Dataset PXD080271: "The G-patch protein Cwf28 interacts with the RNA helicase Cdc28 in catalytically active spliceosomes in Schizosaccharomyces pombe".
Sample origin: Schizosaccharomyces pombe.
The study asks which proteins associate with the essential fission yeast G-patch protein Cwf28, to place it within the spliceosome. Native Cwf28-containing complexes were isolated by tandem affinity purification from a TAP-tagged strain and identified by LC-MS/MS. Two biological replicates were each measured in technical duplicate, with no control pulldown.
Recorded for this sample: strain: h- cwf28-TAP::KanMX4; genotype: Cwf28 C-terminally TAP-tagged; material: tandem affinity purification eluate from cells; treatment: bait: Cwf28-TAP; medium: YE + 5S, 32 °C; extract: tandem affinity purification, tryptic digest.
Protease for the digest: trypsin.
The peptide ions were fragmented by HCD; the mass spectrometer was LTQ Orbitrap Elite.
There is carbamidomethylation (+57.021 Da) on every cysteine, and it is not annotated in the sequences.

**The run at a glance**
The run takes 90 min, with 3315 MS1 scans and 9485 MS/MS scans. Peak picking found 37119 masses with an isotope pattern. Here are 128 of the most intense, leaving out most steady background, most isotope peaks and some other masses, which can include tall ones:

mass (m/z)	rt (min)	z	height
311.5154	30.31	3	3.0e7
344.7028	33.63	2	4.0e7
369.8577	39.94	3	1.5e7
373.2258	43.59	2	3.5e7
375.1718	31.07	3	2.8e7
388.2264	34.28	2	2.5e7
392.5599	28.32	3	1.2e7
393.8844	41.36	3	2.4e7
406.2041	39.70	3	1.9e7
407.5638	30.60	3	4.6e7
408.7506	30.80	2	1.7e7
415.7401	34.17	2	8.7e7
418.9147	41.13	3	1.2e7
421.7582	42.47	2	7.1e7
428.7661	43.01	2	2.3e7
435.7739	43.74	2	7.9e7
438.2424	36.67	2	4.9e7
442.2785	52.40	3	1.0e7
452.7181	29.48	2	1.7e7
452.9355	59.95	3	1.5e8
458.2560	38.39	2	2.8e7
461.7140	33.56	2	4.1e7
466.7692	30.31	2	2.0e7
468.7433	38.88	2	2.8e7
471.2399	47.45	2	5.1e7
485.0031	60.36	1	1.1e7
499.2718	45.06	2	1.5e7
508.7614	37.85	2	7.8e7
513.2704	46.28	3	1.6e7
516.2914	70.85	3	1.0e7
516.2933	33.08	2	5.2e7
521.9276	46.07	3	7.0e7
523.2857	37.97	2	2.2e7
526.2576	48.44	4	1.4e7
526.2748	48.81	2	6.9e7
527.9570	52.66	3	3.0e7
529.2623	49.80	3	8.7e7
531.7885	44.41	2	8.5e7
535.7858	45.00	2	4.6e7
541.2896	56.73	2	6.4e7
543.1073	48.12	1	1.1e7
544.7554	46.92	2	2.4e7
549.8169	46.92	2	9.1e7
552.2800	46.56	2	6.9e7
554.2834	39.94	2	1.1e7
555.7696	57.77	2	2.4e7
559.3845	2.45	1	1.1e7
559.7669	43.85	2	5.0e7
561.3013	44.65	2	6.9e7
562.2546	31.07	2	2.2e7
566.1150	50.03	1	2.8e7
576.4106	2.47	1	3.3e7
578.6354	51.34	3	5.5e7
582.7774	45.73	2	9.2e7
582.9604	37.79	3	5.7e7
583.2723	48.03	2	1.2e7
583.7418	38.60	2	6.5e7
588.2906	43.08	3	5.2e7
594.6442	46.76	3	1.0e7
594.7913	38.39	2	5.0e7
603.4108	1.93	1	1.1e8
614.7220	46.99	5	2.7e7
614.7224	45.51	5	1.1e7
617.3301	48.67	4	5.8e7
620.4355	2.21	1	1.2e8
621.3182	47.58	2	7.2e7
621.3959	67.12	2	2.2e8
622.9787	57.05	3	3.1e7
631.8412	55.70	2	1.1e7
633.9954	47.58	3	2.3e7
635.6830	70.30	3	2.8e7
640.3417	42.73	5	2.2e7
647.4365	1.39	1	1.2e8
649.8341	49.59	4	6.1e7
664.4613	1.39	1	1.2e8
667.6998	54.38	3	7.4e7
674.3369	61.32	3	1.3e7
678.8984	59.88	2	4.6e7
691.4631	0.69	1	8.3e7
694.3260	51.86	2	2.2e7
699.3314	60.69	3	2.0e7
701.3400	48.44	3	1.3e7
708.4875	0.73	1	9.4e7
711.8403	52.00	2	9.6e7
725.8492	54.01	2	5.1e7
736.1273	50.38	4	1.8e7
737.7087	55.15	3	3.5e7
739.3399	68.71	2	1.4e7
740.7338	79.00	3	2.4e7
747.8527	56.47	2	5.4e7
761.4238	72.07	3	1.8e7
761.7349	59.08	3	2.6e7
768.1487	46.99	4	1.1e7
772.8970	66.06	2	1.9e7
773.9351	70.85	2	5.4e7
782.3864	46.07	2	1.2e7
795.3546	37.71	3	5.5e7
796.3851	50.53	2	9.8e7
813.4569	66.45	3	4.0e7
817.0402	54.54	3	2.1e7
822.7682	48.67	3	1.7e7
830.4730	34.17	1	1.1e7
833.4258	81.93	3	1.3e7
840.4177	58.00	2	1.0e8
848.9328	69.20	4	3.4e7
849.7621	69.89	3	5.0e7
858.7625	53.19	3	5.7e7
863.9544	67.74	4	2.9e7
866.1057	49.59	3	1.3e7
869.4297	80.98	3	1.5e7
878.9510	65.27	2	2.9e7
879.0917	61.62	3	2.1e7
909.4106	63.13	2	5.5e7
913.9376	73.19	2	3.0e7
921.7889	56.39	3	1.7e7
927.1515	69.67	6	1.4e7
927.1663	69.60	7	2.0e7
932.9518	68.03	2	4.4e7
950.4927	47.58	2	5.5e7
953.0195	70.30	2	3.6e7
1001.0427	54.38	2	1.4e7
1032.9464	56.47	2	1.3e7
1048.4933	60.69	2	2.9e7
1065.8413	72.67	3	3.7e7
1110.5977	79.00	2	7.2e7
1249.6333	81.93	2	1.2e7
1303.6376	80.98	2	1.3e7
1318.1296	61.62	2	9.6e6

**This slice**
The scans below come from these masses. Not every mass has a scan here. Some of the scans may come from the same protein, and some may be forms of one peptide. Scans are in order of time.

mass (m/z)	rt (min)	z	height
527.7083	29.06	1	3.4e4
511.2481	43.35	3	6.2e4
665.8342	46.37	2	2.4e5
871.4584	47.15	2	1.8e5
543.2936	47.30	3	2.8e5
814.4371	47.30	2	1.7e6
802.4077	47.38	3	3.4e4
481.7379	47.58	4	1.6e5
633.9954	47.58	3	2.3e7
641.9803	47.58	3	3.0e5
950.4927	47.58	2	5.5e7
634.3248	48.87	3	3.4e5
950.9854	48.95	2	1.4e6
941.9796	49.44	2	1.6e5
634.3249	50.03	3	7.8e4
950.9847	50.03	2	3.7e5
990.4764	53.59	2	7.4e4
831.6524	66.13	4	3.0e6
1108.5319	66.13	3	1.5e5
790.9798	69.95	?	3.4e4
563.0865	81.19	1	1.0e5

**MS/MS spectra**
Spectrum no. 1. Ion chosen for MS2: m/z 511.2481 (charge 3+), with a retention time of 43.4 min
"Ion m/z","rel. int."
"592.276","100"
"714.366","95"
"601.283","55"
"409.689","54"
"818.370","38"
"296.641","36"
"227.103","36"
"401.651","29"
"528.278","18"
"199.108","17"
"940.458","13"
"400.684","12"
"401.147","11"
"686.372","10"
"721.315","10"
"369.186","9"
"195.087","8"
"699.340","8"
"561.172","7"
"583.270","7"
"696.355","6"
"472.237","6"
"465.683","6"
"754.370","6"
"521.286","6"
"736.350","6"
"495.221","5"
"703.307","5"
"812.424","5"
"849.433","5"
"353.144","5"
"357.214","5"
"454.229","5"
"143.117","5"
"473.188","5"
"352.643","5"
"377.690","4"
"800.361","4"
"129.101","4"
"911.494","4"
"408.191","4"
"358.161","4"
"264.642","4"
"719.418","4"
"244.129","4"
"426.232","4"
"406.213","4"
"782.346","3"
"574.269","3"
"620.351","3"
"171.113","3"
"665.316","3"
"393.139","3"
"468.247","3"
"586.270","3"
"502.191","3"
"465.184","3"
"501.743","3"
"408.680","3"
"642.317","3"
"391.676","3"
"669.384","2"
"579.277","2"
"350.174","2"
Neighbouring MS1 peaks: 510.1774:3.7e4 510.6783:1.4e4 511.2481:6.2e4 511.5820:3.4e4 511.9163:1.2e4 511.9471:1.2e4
Peak identities: 408.191 y3 +NM(ox)K, 495.221 y4 +S, 592.276 y5 +P, 296.641 y5^2+, 721.315 y6 +E, 818.370 y7 +P, 409.689 y7^2+, 244.129 b2 +KD, 357.214 b3 +I, 472.237 b4 +D, 601.283 b5 +E, 714.366 b6 +L, 406.213 b7^2+ +P, 940.458 b8 +E, 129.101 y1-H2O, 528.278 y5-CH4SO, 574.269 y5-H2O, 264.642 y5-CH4SO^2+, 703.307 y6-H2O, 754.370 y7-CH4SO, 800.361 y7-H2O, 377.690 y7-CH4SO^2+, 400.684 y7-H2O^2+, 227.103 b2-NH3, 454.229 b4-H2O, 583.270 b5-H2O, 696.355 b6-H2O, 686.372 a6, 358.161 internal IDE, 473.188 internal DIDE
Leading candidate: KDIDELPEPSNM(ox)K
Confidence: high, 99%
Source protein: Pre-mRNA-splicing factor cwf28 (cwf28, O43031)

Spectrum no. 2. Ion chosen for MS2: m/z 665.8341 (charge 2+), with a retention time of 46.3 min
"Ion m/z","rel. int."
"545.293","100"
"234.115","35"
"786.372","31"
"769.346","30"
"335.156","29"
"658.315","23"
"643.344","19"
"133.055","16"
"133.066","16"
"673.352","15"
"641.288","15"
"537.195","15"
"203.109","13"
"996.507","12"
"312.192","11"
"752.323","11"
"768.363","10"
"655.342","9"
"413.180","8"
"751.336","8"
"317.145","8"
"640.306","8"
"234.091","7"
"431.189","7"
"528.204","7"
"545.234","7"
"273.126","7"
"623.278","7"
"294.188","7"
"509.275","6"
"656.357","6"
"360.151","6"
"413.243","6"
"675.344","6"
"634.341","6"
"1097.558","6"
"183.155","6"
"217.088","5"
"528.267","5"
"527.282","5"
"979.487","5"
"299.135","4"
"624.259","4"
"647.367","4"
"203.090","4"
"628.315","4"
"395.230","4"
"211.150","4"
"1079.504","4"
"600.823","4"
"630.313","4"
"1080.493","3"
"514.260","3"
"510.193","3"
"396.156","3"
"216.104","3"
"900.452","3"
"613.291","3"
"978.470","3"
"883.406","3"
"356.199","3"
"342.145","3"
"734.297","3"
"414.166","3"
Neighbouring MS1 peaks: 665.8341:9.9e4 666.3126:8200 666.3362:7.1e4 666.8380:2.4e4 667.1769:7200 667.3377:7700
Peak identities: 335.156 y3 +TTN, 545.293 y5 +PI, 673.352 y6 +Q, 360.151 b4, 431.189 b5 +A, 545.234 b6 +N, 658.315 b7 +L, 786.372 b8 +Q, 996.507 b10 +PI, 1097.558 b11 +T, 317.145 y3-H2O, 527.282 y5-H2O, 528.267 y5-NH3, 655.342 y6-H2O, 342.145 b4-H2O, 413.180 b5-H2O, 414.166 b5-NH3, 528.204 b6-NH3, 640.306 b7-H2O, 641.288 b7-NH3, 768.363 b8-H2O, 769.346 b8-NH3, 979.487 b10-NH3, 312.192 internal PIT
Leading candidate: SANSANLQPITTN
Confidence: high, 99%
Source protein: Pre-mRNA-splicing factor cwf28 (cwf28, O43031)

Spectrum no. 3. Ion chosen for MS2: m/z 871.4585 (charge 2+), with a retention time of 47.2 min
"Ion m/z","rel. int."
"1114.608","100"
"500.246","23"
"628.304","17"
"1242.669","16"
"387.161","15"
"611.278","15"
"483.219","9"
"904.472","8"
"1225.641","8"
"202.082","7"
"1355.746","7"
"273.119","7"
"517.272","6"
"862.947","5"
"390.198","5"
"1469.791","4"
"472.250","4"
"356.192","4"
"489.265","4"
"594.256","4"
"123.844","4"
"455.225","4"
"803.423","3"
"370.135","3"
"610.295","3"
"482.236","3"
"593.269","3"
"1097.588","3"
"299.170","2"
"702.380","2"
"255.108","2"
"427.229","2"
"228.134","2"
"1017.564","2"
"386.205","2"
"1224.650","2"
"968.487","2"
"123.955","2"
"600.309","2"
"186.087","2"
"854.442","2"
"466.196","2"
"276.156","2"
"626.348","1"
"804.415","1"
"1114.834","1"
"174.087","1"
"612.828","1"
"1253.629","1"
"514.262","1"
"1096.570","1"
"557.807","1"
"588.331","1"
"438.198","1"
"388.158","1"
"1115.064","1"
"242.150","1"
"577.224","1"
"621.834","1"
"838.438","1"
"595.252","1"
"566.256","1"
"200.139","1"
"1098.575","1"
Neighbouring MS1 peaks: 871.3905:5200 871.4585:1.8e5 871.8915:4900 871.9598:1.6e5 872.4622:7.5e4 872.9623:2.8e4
Peak identities: 276.156 y2 +EK, 390.198 y3 +N, 489.265 y4 +V, 588.331 y5 +V, 702.380 y6 +N, 803.423 y7 +T, 904.472 y8 +T, 1017.564 y9 +I, 1114.608 y10 +P, 557.807 y10^2+, 1242.669 y11 +Q, 621.834 y11^2+, 1355.746 y12 +L, 1469.791 y13 +N, 202.082 b2 +NS, 273.119 b3 +A, 387.161 b4 +N, 500.246 b5 +L, 628.304 b6 +Q, 838.438 b8 +PI, 1097.588 y10-NH3, 1224.650 y11-H2O, 1225.641 y11-NH3, 612.828 y11-H2O^2+, 255.108 b3-H2O, 370.135 b4-NH3, 482.236 b5-H2O, 483.219 b5-NH3, 610.295 b6-H2O, 611.278 b6-NH3, 174.087 a2, 472.250 a5, 600.309 a6, 862.947 parent-NH3^2+, 186.087 internal AN, 200.139 internal NL-CO, 228.134 internal NL, 242.150 internal LQ, 299.170 internal ANL, 356.192 internal NLQ, 386.205 internal SANL, 427.229 internal ANLQ, 626.348 internal PITTNV
Leading candidate: NSANLQPITTNVVNEK
Confidence: high, 99%
Source protein: Pre-mRNA-splicing factor cwf28 (cwf28, O43031)

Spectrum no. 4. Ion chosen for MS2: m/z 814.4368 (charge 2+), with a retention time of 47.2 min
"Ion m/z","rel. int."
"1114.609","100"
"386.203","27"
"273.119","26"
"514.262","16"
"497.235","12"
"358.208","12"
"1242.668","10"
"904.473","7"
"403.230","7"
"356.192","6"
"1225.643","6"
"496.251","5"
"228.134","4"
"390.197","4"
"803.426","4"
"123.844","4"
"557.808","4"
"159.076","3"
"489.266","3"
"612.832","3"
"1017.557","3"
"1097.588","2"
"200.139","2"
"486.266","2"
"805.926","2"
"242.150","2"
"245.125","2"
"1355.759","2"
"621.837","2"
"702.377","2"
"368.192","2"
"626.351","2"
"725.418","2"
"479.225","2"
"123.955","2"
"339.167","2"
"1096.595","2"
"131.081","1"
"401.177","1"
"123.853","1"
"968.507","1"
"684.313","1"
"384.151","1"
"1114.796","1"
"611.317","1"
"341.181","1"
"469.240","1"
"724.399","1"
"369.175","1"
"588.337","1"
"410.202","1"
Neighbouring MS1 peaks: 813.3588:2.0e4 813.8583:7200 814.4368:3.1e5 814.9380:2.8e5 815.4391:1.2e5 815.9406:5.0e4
Relative to scan 3, this peptide measures about 114.04 Da lighter. Recurring here: scan 3's y7, y8, y9, y10, y10^2+, y11, y11^2+ and y12. Moved by the same mass: that scan's b3 to 159.076 (b2 here), b4 to 273.119 (b3 here), b5 to 386.203 (b4 here), b6 to 514.262 (b5 here), b8 to 724.399 (b7 here).
Peak identities: 390.197 y3 +NEK, 489.266 y4 +V, 588.337 y5 +V, 702.377 y6 +N, 803.426 y7 +T, 904.473 y8 +T, 1017.557 y9 +I, 1114.609 y10 +P, 557.808 y10^2+, 1242.668 y11 +Q, 621.837 y11^2+, 1355.759 y12 +L, 159.076 b2 +SA, 273.119 b3 +N, 386.203 b4 +L, 514.262 b5 +Q, 611.317 b6 +P, 724.399 b7 +I, 1096.595 y10-H2O, 1097.588 y10-NH3, 1225.643 y11-NH3, 612.832 y11-H2O^2+, 368.192 b4-H2O, 369.175 b4-NH3, 496.251 b5-H2O, 497.235 b5-NH3, 131.081 a2, 245.125 a3, 358.208 a4, 486.266 a5, 805.926 parent-NH3^2+, 200.139 internal NL-CO, 228.134 internal NL, 242.150 internal LQ, 356.192 internal NLQ, 626.351 internal PITTNV
Leading candidate: SANLQPITTNVVNEK
Confidence: high, 99%
Source protein: Pre-mRNA-splicing factor cwf28 (cwf28, O43031)

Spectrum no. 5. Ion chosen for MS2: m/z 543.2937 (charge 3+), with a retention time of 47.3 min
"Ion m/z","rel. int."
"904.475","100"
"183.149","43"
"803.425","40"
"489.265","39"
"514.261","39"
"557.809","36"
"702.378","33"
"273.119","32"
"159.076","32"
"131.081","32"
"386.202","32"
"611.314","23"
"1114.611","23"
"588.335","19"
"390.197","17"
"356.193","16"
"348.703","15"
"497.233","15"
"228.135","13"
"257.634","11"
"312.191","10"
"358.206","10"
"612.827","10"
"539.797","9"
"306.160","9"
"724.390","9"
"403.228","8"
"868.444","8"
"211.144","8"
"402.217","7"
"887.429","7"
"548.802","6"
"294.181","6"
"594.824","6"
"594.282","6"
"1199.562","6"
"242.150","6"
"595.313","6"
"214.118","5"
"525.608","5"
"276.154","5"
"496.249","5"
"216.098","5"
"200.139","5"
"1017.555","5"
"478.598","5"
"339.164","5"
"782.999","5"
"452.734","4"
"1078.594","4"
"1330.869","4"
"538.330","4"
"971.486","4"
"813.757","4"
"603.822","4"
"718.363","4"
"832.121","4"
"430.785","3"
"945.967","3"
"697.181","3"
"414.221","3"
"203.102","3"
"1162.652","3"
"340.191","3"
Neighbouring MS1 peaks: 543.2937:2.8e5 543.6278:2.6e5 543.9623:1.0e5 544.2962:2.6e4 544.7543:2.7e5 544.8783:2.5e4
The same neutral mass as scan 4, at another charge and at about the same time. Shared peaks include scan 4's y4, y5, y6, y7, y8, y9, y10 and y10^2+.
Peak identities: 276.154 y2 +EK, 390.197 y3 +N, 489.265 y4 +V, 588.335 y5 +V, 702.378 y6 +N, 803.425 y7 +T, 402.217 y7^2+, 904.475 y8 +T, 452.734 y8^2+, 1017.555 y9 +I, 1114.611 y10 +P, 557.809 y10^2+, 159.076 b2 +SA, 273.119 b3 +N, 386.202 b4 +L, 514.261 b5 +Q, 611.314 b6 +P, 724.390 b7 +I, 548.802 y10-H2O^2+, 612.827 y11-H2O^2+, 496.249 b5-H2O, 497.233 b5-NH3, 594.282 b6-NH3, 131.081 a2, 358.206 a4, 183.149 internal PI-CO, 200.139 internal NL-CO, 203.102 internal TT, 211.144 internal PI, 214.118 internal NV, 216.098 internal TN, 228.135 internal NL, 242.150 internal LQ, 294.181 internal PIT-H2O, 312.191 internal PIT, 356.193 internal NLQ
Leading candidate: SANLQPITTNVVNEK
Confidence: high, 99%
Source protein: Pre-mRNA-splicing factor cwf28 (cwf28, O43031)

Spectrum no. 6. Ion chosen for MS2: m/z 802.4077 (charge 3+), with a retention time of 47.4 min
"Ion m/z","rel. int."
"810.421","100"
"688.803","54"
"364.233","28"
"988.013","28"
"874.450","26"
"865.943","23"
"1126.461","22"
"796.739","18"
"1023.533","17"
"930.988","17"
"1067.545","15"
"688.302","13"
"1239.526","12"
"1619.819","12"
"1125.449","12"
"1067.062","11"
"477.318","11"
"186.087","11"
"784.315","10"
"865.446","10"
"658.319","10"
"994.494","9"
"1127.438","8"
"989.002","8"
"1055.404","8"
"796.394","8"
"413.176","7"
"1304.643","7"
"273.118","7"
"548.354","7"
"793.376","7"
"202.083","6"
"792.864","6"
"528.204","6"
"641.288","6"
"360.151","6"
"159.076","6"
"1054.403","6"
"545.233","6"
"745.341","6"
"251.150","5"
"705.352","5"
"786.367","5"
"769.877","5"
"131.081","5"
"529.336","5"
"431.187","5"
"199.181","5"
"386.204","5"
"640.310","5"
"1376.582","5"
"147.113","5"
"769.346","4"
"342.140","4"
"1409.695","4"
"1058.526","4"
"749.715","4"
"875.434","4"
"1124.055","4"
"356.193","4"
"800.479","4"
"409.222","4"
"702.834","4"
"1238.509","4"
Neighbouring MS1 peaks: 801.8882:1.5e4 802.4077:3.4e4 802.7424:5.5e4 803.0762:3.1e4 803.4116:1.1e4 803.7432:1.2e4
Relative to scan 2, the neutral mass is about 1074.55 Da heavier. Shared peaks include that scan's b4, b5, b6, b7 and b8. Shifted by that mass: that scan's y3 to 1409.695 (y12 here), y5 to 1619.819 (y14 here).
Peak identities: 409.222 y3 +AYR, 994.494 y8, 1409.695 y12, 705.352 y12^2+, 1619.819 y14 +PI, 810.421 y14^2+, 874.450 y15^2+ +Q, 930.988 y16^2+ +L, 988.013 y17^2+ +N, 1023.533 y18^2+ +A, 1124.055 y20^2+ +NS, 749.715 y20^3+, 159.076 b2 +SA, 273.118 b3 +N, 360.151 b4 +S, 431.187 b5 +A, 545.233 b6 +N, 658.319 b7 +L, 786.367 b8 +Q, 865.446 y15-H2O^2+, 865.943 y15-NH3^2+, 1058.526 y19-NH3^2+, 342.140 b4-H2O, 413.176 b5-H2O, 528.204 b6-NH3, 640.310 b7-H2O, 641.288 b7-NH3, 769.346 b8-NH3, 131.081 a2, 796.394 parent-H2O^3+, 796.739 parent-NH3^3+, 186.087 internal AN, 202.083 internal NS, 356.193 internal NLQ, 386.204 internal SANL
Leading candidate: SANSANLQPITTNVVNEKDAYR
Confidence: fairly high, 90%
Source protein: Pre-mRNA-splicing factor cwf28 (cwf28, O43031)

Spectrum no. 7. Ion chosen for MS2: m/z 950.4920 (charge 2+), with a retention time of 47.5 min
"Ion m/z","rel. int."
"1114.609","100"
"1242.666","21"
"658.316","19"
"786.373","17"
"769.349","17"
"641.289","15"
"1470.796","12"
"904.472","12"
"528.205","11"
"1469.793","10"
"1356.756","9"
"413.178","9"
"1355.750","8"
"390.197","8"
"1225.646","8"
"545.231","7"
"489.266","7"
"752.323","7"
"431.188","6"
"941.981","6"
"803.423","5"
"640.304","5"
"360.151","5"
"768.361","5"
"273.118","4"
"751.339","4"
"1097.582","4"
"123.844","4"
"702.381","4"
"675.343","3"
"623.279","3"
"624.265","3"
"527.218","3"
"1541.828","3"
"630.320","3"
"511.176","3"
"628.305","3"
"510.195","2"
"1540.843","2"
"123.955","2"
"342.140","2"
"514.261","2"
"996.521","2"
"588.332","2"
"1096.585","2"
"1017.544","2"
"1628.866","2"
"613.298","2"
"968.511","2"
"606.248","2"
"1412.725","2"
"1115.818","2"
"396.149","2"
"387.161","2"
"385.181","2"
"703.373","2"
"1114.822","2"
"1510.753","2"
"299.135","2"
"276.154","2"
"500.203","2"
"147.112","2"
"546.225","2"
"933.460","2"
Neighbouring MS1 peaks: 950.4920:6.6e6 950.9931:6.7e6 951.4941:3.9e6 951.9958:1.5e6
Against scan 3, the neutral mass is about 158.07 Da heavier. The peaks in common include scan 3's y5, y6, y7, y8, y10, y11, y12 and y13. Shifted by that mass: scan 3's b2 to 360.151 (b4 here), b3 to 431.188 (b5 here), b4 to 545.231 (b6 here), b5 to 658.316 (b7 here), b6 to 786.373 (b8 here).
Peak identities: 147.112 y1 +K, 276.154 y2 +E, 390.197 y3 +N, 489.266 y4 +V, 588.332 y5 +V, 702.381 y6 +N, 803.423 y7 +T, 904.472 y8 +T, 1114.609 y10 +PI, 1242.666 y11 +Q, 1355.750 y12 +L, 1469.793 y13 +N, 1540.843 y14 +A, 273.118 b3 +SAN, 360.151 b4 +S, 431.188 b5 +A, 545.231 b6 +N, 658.316 b7 +L, 786.373 b8 +Q, 1097.582 y10-NH3, 1225.646 y11-NH3, 342.140 b4-H2O, 413.178 b5-H2O, 527.218 b6-H2O, 528.205 b6-NH3, 640.304 b7-H2O, 641.289 b7-NH3, 768.361 b8-H2O, 769.349 b8-NH3, 630.320 a7, 941.981 parent-NH3^2+, 387.161 internal NSAN, 1356.756 y12 iso1, 1470.796 y13 iso1
Leading candidate: SANSANLQPITTNVVNEK
Confidence: high, 99%
Source protein: Pre-mRNA-splicing factor cwf28 (cwf28, O43031)

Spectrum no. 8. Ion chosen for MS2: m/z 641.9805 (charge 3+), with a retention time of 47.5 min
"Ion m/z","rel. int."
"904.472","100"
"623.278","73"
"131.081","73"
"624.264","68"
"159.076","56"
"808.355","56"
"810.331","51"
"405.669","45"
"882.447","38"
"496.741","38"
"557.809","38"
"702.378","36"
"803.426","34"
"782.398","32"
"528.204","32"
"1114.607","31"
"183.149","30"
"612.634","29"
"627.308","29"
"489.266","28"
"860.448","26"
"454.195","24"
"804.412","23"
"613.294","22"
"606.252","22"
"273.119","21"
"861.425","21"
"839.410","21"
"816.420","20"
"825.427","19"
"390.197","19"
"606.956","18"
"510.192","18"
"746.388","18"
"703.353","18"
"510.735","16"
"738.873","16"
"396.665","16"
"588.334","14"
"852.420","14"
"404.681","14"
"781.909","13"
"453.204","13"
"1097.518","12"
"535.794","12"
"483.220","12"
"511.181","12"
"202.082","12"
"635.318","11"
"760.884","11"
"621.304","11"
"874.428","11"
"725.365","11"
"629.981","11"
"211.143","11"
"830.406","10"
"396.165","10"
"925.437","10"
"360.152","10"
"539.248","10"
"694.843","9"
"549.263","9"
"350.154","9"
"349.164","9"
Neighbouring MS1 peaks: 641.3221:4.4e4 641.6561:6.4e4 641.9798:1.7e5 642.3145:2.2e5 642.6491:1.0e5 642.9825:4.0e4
Peak identities: no assignments
Leading candidate: no peptide assigned

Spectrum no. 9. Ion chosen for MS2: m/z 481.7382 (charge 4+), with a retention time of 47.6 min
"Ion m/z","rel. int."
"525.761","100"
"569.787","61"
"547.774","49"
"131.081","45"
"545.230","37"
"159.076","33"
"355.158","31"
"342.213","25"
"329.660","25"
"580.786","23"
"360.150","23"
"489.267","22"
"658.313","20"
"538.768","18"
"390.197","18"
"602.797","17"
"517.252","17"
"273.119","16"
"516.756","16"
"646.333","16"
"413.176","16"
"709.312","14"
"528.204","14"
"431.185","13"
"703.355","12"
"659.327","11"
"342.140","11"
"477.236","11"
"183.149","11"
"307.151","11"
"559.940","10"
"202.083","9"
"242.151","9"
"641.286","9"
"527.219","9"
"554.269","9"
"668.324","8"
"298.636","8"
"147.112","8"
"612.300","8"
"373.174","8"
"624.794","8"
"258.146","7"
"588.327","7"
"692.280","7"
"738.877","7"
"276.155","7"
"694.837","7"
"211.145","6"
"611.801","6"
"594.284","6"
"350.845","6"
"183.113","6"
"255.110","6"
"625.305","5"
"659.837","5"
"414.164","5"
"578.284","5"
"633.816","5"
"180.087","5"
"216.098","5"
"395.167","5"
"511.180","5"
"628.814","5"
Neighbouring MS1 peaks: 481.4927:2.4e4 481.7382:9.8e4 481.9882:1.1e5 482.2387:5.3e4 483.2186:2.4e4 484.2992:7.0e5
Peak identities: no assignments
Leading candidate: no reliable match

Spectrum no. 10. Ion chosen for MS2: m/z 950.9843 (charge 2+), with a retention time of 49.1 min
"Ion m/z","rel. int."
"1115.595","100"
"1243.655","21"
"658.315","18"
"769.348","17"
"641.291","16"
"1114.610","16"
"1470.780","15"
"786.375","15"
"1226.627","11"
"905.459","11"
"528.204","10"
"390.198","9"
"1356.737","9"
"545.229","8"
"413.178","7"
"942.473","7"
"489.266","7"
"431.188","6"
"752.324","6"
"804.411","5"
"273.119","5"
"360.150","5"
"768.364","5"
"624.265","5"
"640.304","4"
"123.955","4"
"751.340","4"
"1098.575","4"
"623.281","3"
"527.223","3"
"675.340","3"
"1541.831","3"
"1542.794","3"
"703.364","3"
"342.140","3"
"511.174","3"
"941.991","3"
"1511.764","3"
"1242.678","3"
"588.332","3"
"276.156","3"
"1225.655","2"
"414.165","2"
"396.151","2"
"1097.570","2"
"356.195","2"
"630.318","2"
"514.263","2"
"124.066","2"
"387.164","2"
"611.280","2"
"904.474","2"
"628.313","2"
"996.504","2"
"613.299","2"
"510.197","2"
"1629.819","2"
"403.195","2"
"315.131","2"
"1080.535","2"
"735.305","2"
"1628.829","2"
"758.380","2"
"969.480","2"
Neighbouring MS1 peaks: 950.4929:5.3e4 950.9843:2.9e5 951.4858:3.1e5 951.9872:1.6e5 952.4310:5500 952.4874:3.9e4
Compared with scan 7, the neutral mass is about 0.98 Da heavier. The peaks in common include scan 7's b5, b6, b7, b8, y2, y3, y4 and y5. Moved by the same mass: that scan's y6 to 703.364, y7 to 804.411, y8 to 905.459, y10 to 1115.595, y11 to 1243.655.
Peak identities: 276.156 y2 +EK, 390.198 y3 +N, 489.266 y4 +V, 588.332 y5 +V, 703.364 y6 +N(deam), 804.411 y7 +T, 905.459 y8 +T, 1115.595 y10 +PI, 1243.655 y11 +Q, 1356.737 y12 +L, 1470.780 y13 +N, 1541.831 y14 +A, 273.119 b3 +SAN, 360.150 b4 +S, 431.188 b5 +A, 545.229 b6 +N, 658.315 b7 +L, 786.375 b8 +Q, 996.504 b10 +PI, 1097.570 b11 +T, 1511.764 b15, 1098.575 y10-NH3, 1225.655 y11-H2O, 1226.627 y11-NH3, 342.140 b4-H2O, 413.178 b5-H2O, 414.165 b5-NH3, 527.223 b6-H2O, 528.204 b6-NH3, 640.304 b7-H2O, 641.291 b7-NH3, 768.364 b8-H2O, 769.348 b8-NH3, 1080.535 b11-NH3, 403.195 a5, 630.318 a7, 758.380 a8, 942.473 parent-NH3^2+, 356.195 internal NLQ, 387.164 internal NSAN
Leading candidate: SANSANLQPITTN(deam)VVNEK
Confidence: high, 99%
Source protein: Pre-mRNA-splicing factor cwf28 (cwf28, O43031)

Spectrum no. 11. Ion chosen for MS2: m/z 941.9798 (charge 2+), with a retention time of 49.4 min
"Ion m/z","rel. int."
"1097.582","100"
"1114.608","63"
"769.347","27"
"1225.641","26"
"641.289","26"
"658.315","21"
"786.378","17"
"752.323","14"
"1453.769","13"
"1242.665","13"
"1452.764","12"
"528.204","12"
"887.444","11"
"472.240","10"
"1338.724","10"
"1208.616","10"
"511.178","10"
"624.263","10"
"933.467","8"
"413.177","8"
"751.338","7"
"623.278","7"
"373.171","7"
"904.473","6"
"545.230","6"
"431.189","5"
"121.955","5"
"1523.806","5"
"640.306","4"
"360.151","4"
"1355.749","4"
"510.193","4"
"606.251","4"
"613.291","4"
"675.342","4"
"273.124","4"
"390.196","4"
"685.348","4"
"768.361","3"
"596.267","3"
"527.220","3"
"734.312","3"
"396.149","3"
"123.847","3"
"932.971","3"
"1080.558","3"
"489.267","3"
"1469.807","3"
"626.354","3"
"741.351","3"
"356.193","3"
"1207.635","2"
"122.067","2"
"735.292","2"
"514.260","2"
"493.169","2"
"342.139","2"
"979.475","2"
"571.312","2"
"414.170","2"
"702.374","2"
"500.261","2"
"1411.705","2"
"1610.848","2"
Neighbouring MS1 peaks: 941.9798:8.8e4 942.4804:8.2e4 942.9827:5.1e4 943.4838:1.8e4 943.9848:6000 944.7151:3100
Peak identities: 390.196 y3 +NEK, 489.267 y4 +V, 702.374 y6 +NV, 904.473 y8 +TT, 1114.608 y10 +PI, 1242.665 y11 +Q, 1355.749 y12 +L, 1452.764 y13 +N(-nh3), 1523.806 y14 +A, 1610.848 y15 +S, 360.151 b4, 431.189 b5 +A, 528.204 b6 +N(-nh3), 641.289 b7 +L, 769.347 b8 +Q, 979.475 b10 +PI, 373.171 y3-NH3, 472.240 y4-NH3, 571.312 y5-NH3, 685.348 y6-NH3, 887.444 y8-NH3, 1097.582 y10-NH3, 1225.641 y11-NH3, 1338.724 y12-NH3, 342.139 b4-H2O, 413.177 b5-H2O, 510.193 b6-H2O, 511.178 b6-NH3, 623.278 b7-H2O, 624.263 b7-NH3, 751.338 b8-H2O, 752.323 b8-NH3, 613.291 a7, 741.351 a8, 932.971 parent-H2O^2+, 933.467 parent-NH3^2+, 626.354 internal PITTNV, 1453.769 y13 iso1
Leading candidate: SANSAN(-nh3)LQPITTNVVNEK
Confidence: very low, 25%
Lower-ranked matches: SANSANLQ(-nh3)PITTNVVNEK - very low, 25%; SANSANLQPITTNVVN(-nh3)EK - very low, 15%; SANSANLQPITTN(-nh3)VVNEK - very low, 5%
The peaks do not settle the modification site.
Source protein: Pre-mRNA-splicing factor cwf28 (cwf28, O43031), if the peptide is right

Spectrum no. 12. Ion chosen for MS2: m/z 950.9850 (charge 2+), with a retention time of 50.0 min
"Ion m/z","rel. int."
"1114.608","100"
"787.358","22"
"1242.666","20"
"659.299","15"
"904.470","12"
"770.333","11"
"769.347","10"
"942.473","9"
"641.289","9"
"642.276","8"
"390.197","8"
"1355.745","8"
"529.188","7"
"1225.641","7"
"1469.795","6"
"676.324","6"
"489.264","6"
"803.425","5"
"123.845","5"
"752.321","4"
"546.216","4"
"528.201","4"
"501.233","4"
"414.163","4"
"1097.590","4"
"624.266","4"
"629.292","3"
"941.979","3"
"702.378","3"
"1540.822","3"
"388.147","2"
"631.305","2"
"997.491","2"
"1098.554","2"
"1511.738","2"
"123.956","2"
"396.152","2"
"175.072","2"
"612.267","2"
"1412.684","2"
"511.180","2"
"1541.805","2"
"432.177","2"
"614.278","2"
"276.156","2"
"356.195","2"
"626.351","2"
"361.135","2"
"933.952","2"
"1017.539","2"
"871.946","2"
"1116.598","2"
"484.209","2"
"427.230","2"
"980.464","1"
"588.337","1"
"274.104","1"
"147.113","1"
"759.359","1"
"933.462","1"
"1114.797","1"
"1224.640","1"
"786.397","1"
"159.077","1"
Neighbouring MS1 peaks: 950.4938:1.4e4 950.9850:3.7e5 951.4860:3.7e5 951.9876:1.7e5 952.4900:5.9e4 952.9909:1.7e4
The same precursor as scan 10. A modification may sit on another residue here, which would move the fragments between the two sites. Recurring here: scan 10's y2, y3, y4 and y5.
Peak identities: 147.113 y1 +K, 276.156 y2 +E, 390.197 y3 +N, 489.264 y4 +V, 588.337 y5 +V, 702.378 y6 +N, 803.425 y7 +T, 904.470 y8 +T, 1017.539 y9 +I, 1114.608 y10 +P, 1242.666 y11 +Q, 1355.745 y12 +L, 1469.795 y13 +N, 1540.822 y14 +A, 871.946 y16^2+ +N(deam)S, 159.077 b2 +SA, 274.104 b3 +N(deam), 361.135 b4 +S, 432.177 b5 +A, 546.216 b6 +N, 659.299 b7 +L, 787.358 b8 +Q, 997.491 b10 +PI, 1098.554 b11 +T, 1412.684 b14 +TNV, 786.397 y7-NH3, 1097.590 y10-NH3, 1224.640 y11-H2O, 1225.641 y11-NH3, 414.163 b5-H2O, 528.201 b6-H2O, 529.188 b6-NH3, 641.289 b7-H2O, 642.276 b7-NH3, 769.347 b8-H2O, 770.333 b8-NH3, 980.464 b10-NH3, 631.305 a7, 759.359 a8, 941.979 parent-H2O^2+, 942.473 parent-NH3^2+, 356.195 internal NLQ, 388.147 internal N(deam)SAN, 427.230 internal ANLQ, 626.351 internal PITTNV
Leading candidate: SAN(deam)SANLQPITTNVVNEK
Confidence: high, 99%
Source protein: Pre-mRNA-splicing factor cwf28 (cwf28, O43031)

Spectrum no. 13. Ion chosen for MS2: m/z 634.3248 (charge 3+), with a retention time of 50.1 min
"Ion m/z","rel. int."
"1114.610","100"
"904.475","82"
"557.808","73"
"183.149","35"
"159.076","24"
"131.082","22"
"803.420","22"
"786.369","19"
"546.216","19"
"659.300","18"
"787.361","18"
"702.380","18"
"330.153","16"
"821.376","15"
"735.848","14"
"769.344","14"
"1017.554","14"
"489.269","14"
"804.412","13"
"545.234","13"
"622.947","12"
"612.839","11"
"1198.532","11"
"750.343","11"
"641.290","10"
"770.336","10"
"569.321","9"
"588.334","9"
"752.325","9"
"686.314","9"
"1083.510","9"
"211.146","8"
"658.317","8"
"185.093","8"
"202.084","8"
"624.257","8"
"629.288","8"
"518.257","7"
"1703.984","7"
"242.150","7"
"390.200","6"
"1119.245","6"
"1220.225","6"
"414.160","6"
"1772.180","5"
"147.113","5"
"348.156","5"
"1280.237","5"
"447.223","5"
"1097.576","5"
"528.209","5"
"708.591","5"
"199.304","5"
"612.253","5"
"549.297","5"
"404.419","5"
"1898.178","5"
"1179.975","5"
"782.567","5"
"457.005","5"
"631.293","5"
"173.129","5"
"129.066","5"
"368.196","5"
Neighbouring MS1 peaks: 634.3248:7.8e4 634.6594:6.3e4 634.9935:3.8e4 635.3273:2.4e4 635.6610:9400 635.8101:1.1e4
The same neutral mass as scan 10, in a different charge state. A modification may sit on another residue here, which would move the fragments between the two sites. Shared peaks include that scan's y3, y4 and y5.
Peak identities: 147.113 y1 +K, 390.200 y3 +NE, 489.269 y4 +V, 588.334 y5 +V, 702.380 y6 +N, 803.420 y7 +T, 904.475 y8 +T, 1017.554 y9 +I, 1114.610 y10 +P, 557.808 y10^2+, 159.076 b2 +SA, 546.216 b6, 659.300 b7 +L, 787.361 b8 +Q, 1097.576 y10-NH3, 549.297 y10-NH3^2+, 612.839 y11-H2O^2+, 414.160 b5-H2O, 528.209 b6-H2O, 641.290 b7-H2O, 769.344 b8-H2O, 770.336 b8-NH3, 131.082 a2, 183.149 internal PI-CO, 211.146 internal PI, 242.150 internal LQ
Leading candidate: SAN(deam)SANLQPITTNVVNEK
Confidence: fairly high, 85%
Lower-ranked matches: SANSAN(deam)LQPITTNVVNEK - very low, 10%
The peaks do not settle the modification site.
Source protein: Pre-mRNA-splicing factor cwf28 (cwf28, O43031)

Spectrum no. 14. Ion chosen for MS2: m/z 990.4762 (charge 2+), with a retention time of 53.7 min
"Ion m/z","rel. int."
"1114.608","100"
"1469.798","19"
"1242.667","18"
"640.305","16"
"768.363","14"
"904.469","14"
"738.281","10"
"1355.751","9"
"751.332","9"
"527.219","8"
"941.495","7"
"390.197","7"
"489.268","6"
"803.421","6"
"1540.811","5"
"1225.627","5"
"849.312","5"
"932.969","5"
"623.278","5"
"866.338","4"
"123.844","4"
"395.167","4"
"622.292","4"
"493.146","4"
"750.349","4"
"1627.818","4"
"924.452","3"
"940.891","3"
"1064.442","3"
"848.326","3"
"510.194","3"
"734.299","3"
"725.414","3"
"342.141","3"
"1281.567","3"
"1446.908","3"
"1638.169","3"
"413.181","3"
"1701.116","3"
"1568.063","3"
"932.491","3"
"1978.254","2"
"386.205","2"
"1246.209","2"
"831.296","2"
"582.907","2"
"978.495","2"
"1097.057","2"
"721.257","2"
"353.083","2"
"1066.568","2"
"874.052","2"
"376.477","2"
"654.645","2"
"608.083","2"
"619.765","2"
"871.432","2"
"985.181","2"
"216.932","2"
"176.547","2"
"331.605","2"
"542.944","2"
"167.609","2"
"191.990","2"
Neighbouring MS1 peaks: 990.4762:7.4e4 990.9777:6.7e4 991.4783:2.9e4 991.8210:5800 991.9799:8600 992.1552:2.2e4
Against scan 7, this peptide measures about 79.97 Da heavier. Recurring here: scan 7's y3, y4, y7, y8, y10, y11, y12 and y13. Shifted by that mass: that scan's b3 to 353.083, b7 to 738.281, b8 to 866.338.
Peak identities: 390.197 y3 +NEK, 489.268 y4 +V, 803.421 y7 +TNV, 904.469 y8 +T, 1114.608 y10 +PI, 1242.667 y11 +Q, 1355.751 y12 +L, 1469.798 y13 +N, 353.083 b3 +S(ph)AN, 738.281 b7, 866.338 b8 +Q, 1225.627 y11-NH3, 342.141 b4-H3PO4, 413.181 b5-H3PO4, 493.146 b5-H2O, 527.219 b6-H3PO4, 640.305 b7-H3PO4, 721.257 b7-NH3, 768.363 b8-H3PO4, 848.326 b8-H2O, 849.312 b8-NH3, 978.495 b10-H3PO4, 941.495 parent-H3PO4^2+, 386.205 internal SANL
Leading candidate: S(ph)ANSANLQPITTNVVNEK
Confidence: fairly high, 95%
Source protein: Pre-mRNA-splicing factor cwf28 (cwf28, O43031)

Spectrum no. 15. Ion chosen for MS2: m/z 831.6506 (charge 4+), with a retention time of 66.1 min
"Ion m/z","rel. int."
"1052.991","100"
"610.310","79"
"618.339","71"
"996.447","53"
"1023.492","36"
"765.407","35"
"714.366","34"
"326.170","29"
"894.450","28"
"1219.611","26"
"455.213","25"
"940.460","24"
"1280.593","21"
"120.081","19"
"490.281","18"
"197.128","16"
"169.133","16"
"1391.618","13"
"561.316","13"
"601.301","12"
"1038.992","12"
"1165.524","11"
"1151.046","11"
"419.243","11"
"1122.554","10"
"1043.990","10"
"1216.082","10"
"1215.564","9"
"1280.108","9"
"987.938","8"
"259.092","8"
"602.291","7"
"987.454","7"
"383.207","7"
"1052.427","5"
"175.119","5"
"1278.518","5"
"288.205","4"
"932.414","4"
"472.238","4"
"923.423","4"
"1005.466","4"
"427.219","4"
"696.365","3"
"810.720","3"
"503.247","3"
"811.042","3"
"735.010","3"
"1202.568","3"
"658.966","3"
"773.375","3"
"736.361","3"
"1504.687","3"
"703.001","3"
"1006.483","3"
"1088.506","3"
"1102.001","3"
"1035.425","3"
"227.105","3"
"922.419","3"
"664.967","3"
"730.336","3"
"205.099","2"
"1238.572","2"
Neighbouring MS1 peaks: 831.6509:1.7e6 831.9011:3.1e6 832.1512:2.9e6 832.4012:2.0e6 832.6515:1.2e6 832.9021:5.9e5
Relative to scan 1, this peptide measures about 1791.85 Da heavier. The peaks in common include that scan's b4, b6 and b8.
Peak identities: 175.119 y1 +R, 288.205 y2 +L, 419.243 y3 +M, 490.281 y4 +A, 561.316 y5 +A, 618.339 y6 +G, 765.407 y7 +F, 383.207 y7^2+, 894.450 y8 +E, 1023.492 y9 +E, 1122.554 y10 +V, 1219.611 y11 +P, 610.310 y11^2+, 472.238 b4, 714.366 b6 +EL, 940.460 b8 +PE, 996.447 b17^2+, 1052.991 b18^2+ +I, 1151.046 b20^2+ +PV, 1215.564 b21^2+ +E, 810.720 b21^3+, 503.247 y9-H2O^2+, 227.105 b2-NH3, 455.213 b4-NH3, 987.938 b17-NH3^2+, 1043.990 b18-H2O^2+, 169.133 internal PV-CO, 197.128 internal PV, 205.099 internal FG, 259.092 internal EE, 326.170 internal PVE, 427.219 internal SEIP, 120.081 immonium F
Leading candidate: KDIDELPEPSNMKDYSEIPVEEFGAAMLR
Confidence: high, 99%
Source protein: Pre-mRNA-splicing factor cwf28 (cwf28, O43031)

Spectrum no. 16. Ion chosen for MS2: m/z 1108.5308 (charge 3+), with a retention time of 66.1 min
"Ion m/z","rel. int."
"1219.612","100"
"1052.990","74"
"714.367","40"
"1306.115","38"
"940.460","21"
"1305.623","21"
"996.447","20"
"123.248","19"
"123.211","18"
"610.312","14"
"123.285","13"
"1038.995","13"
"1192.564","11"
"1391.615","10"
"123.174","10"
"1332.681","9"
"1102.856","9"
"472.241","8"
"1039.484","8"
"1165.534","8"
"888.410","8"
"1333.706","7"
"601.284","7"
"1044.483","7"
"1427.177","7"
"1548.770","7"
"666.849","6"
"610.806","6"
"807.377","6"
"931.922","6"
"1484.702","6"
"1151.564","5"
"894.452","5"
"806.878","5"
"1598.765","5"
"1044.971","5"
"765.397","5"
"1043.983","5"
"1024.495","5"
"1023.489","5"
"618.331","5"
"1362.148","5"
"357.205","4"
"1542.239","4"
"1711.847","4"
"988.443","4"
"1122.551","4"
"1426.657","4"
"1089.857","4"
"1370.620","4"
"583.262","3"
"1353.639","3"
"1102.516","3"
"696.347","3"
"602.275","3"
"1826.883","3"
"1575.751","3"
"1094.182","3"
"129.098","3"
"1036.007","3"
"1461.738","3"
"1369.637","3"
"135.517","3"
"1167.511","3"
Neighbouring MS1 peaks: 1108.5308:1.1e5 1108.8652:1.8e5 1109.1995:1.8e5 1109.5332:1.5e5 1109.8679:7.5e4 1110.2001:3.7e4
The same neutral mass as scan 15, in a different charge state and at about the same time. Recurring here: that scan's b18^2+, y6, y7, y8, y9, y10, y11 and y11^2+.
Peak identities: 618.331 y6, 765.397 y7 +F, 894.452 y8 +E, 1023.489 y9 +E, 1122.551 y10 +V, 1219.612 y11 +P, 610.312 y11^2+, 1332.681 y12 +I, 666.849 y12^2+, 1461.738 y13 +E, 1548.770 y14 +S, 1711.847 y15 +Y, 1826.883 y16 +D, 1192.564 y21^2+, 1305.623 y23^2+ +PE, 1362.148 y24^2+ +L, 1426.657 y25^2+ +E, 472.241 b4, 601.284 b5 +E, 714.367 b6 +L, 940.460 b8 +PE, 1369.637 b12, 806.878 b14^2+ +KD, 888.410 b15^2+ +Y, 931.922 b16^2+ +S, 996.447 b17^2+ +E, 1052.990 b18^2+ +I, 1353.639 b23^2+, 583.262 b5-H2O, 696.347 b6-H2O, 1043.983 b18-H2O^2+, 1044.483 b18-NH3^2+, 1102.516 parent-H2O^3+, 1102.856 parent-NH3^3+, 807.377 b14^2+ iso1, 1024.495 y9 iso1, 1306.115 y23^2+ iso1
Leading candidate: KDIDELPEPSNMKDYSEIPVEEFGAAMLR
Confidence: high, 99%
Source protein: Pre-mRNA-splicing factor cwf28 (cwf28, O43031)

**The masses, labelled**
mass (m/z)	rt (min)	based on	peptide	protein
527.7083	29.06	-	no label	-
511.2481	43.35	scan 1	KDIDELPEPSNM(ox)K	cwf28
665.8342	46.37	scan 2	SANSANLQPITTN	cwf28
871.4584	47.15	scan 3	NSANLQPITTNVVNEK	cwf28
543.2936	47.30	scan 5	SANLQPITTNVVNEK	cwf28
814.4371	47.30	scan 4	SANLQPITTNVVNEK	cwf28
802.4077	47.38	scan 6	SANSANLQPITTNVVNEKDAYR	cwf28
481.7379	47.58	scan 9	no label	-
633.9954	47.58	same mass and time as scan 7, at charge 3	SANSANLQPITTNVVNEK	cwf28
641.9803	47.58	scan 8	no label	-
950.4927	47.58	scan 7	SANSANLQPITTNVVNEK	cwf28
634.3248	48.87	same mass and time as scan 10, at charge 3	SANSANLQPITTN(deam)VVNEK	cwf28
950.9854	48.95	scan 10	SANSANLQPITTN(deam)VVNEK	cwf28
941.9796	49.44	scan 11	SANSAN(-nh3)LQPITTNVVNEK (only a guess)	cwf28, if the peptide is right
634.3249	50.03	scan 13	SAN(deam)SANLQPITTNVVNEK (site uncertain)	cwf28
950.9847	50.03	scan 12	SAN(deam)SANLQPITTNVVNEK	cwf28
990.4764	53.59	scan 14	S(ph)ANSANLQPITTNVVNEK	cwf28
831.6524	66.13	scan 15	KDIDELPEPSNMKDYSEIPVEEFGAAMLR	cwf28
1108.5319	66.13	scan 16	KDIDELPEPSNMKDYSEIPVEEFGAAMLR	cwf28
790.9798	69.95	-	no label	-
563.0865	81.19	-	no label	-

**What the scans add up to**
- Scans 1, 2, 3, 4, 5, 6, 7, 10, 12, 13, 14, 15 and 16: 7 peptides of Pre-mRNA-splicing factor cwf28 (cwf28, O43031). These scans cover residues 152-202 of its 381 residues. Scan 11 may belong here too.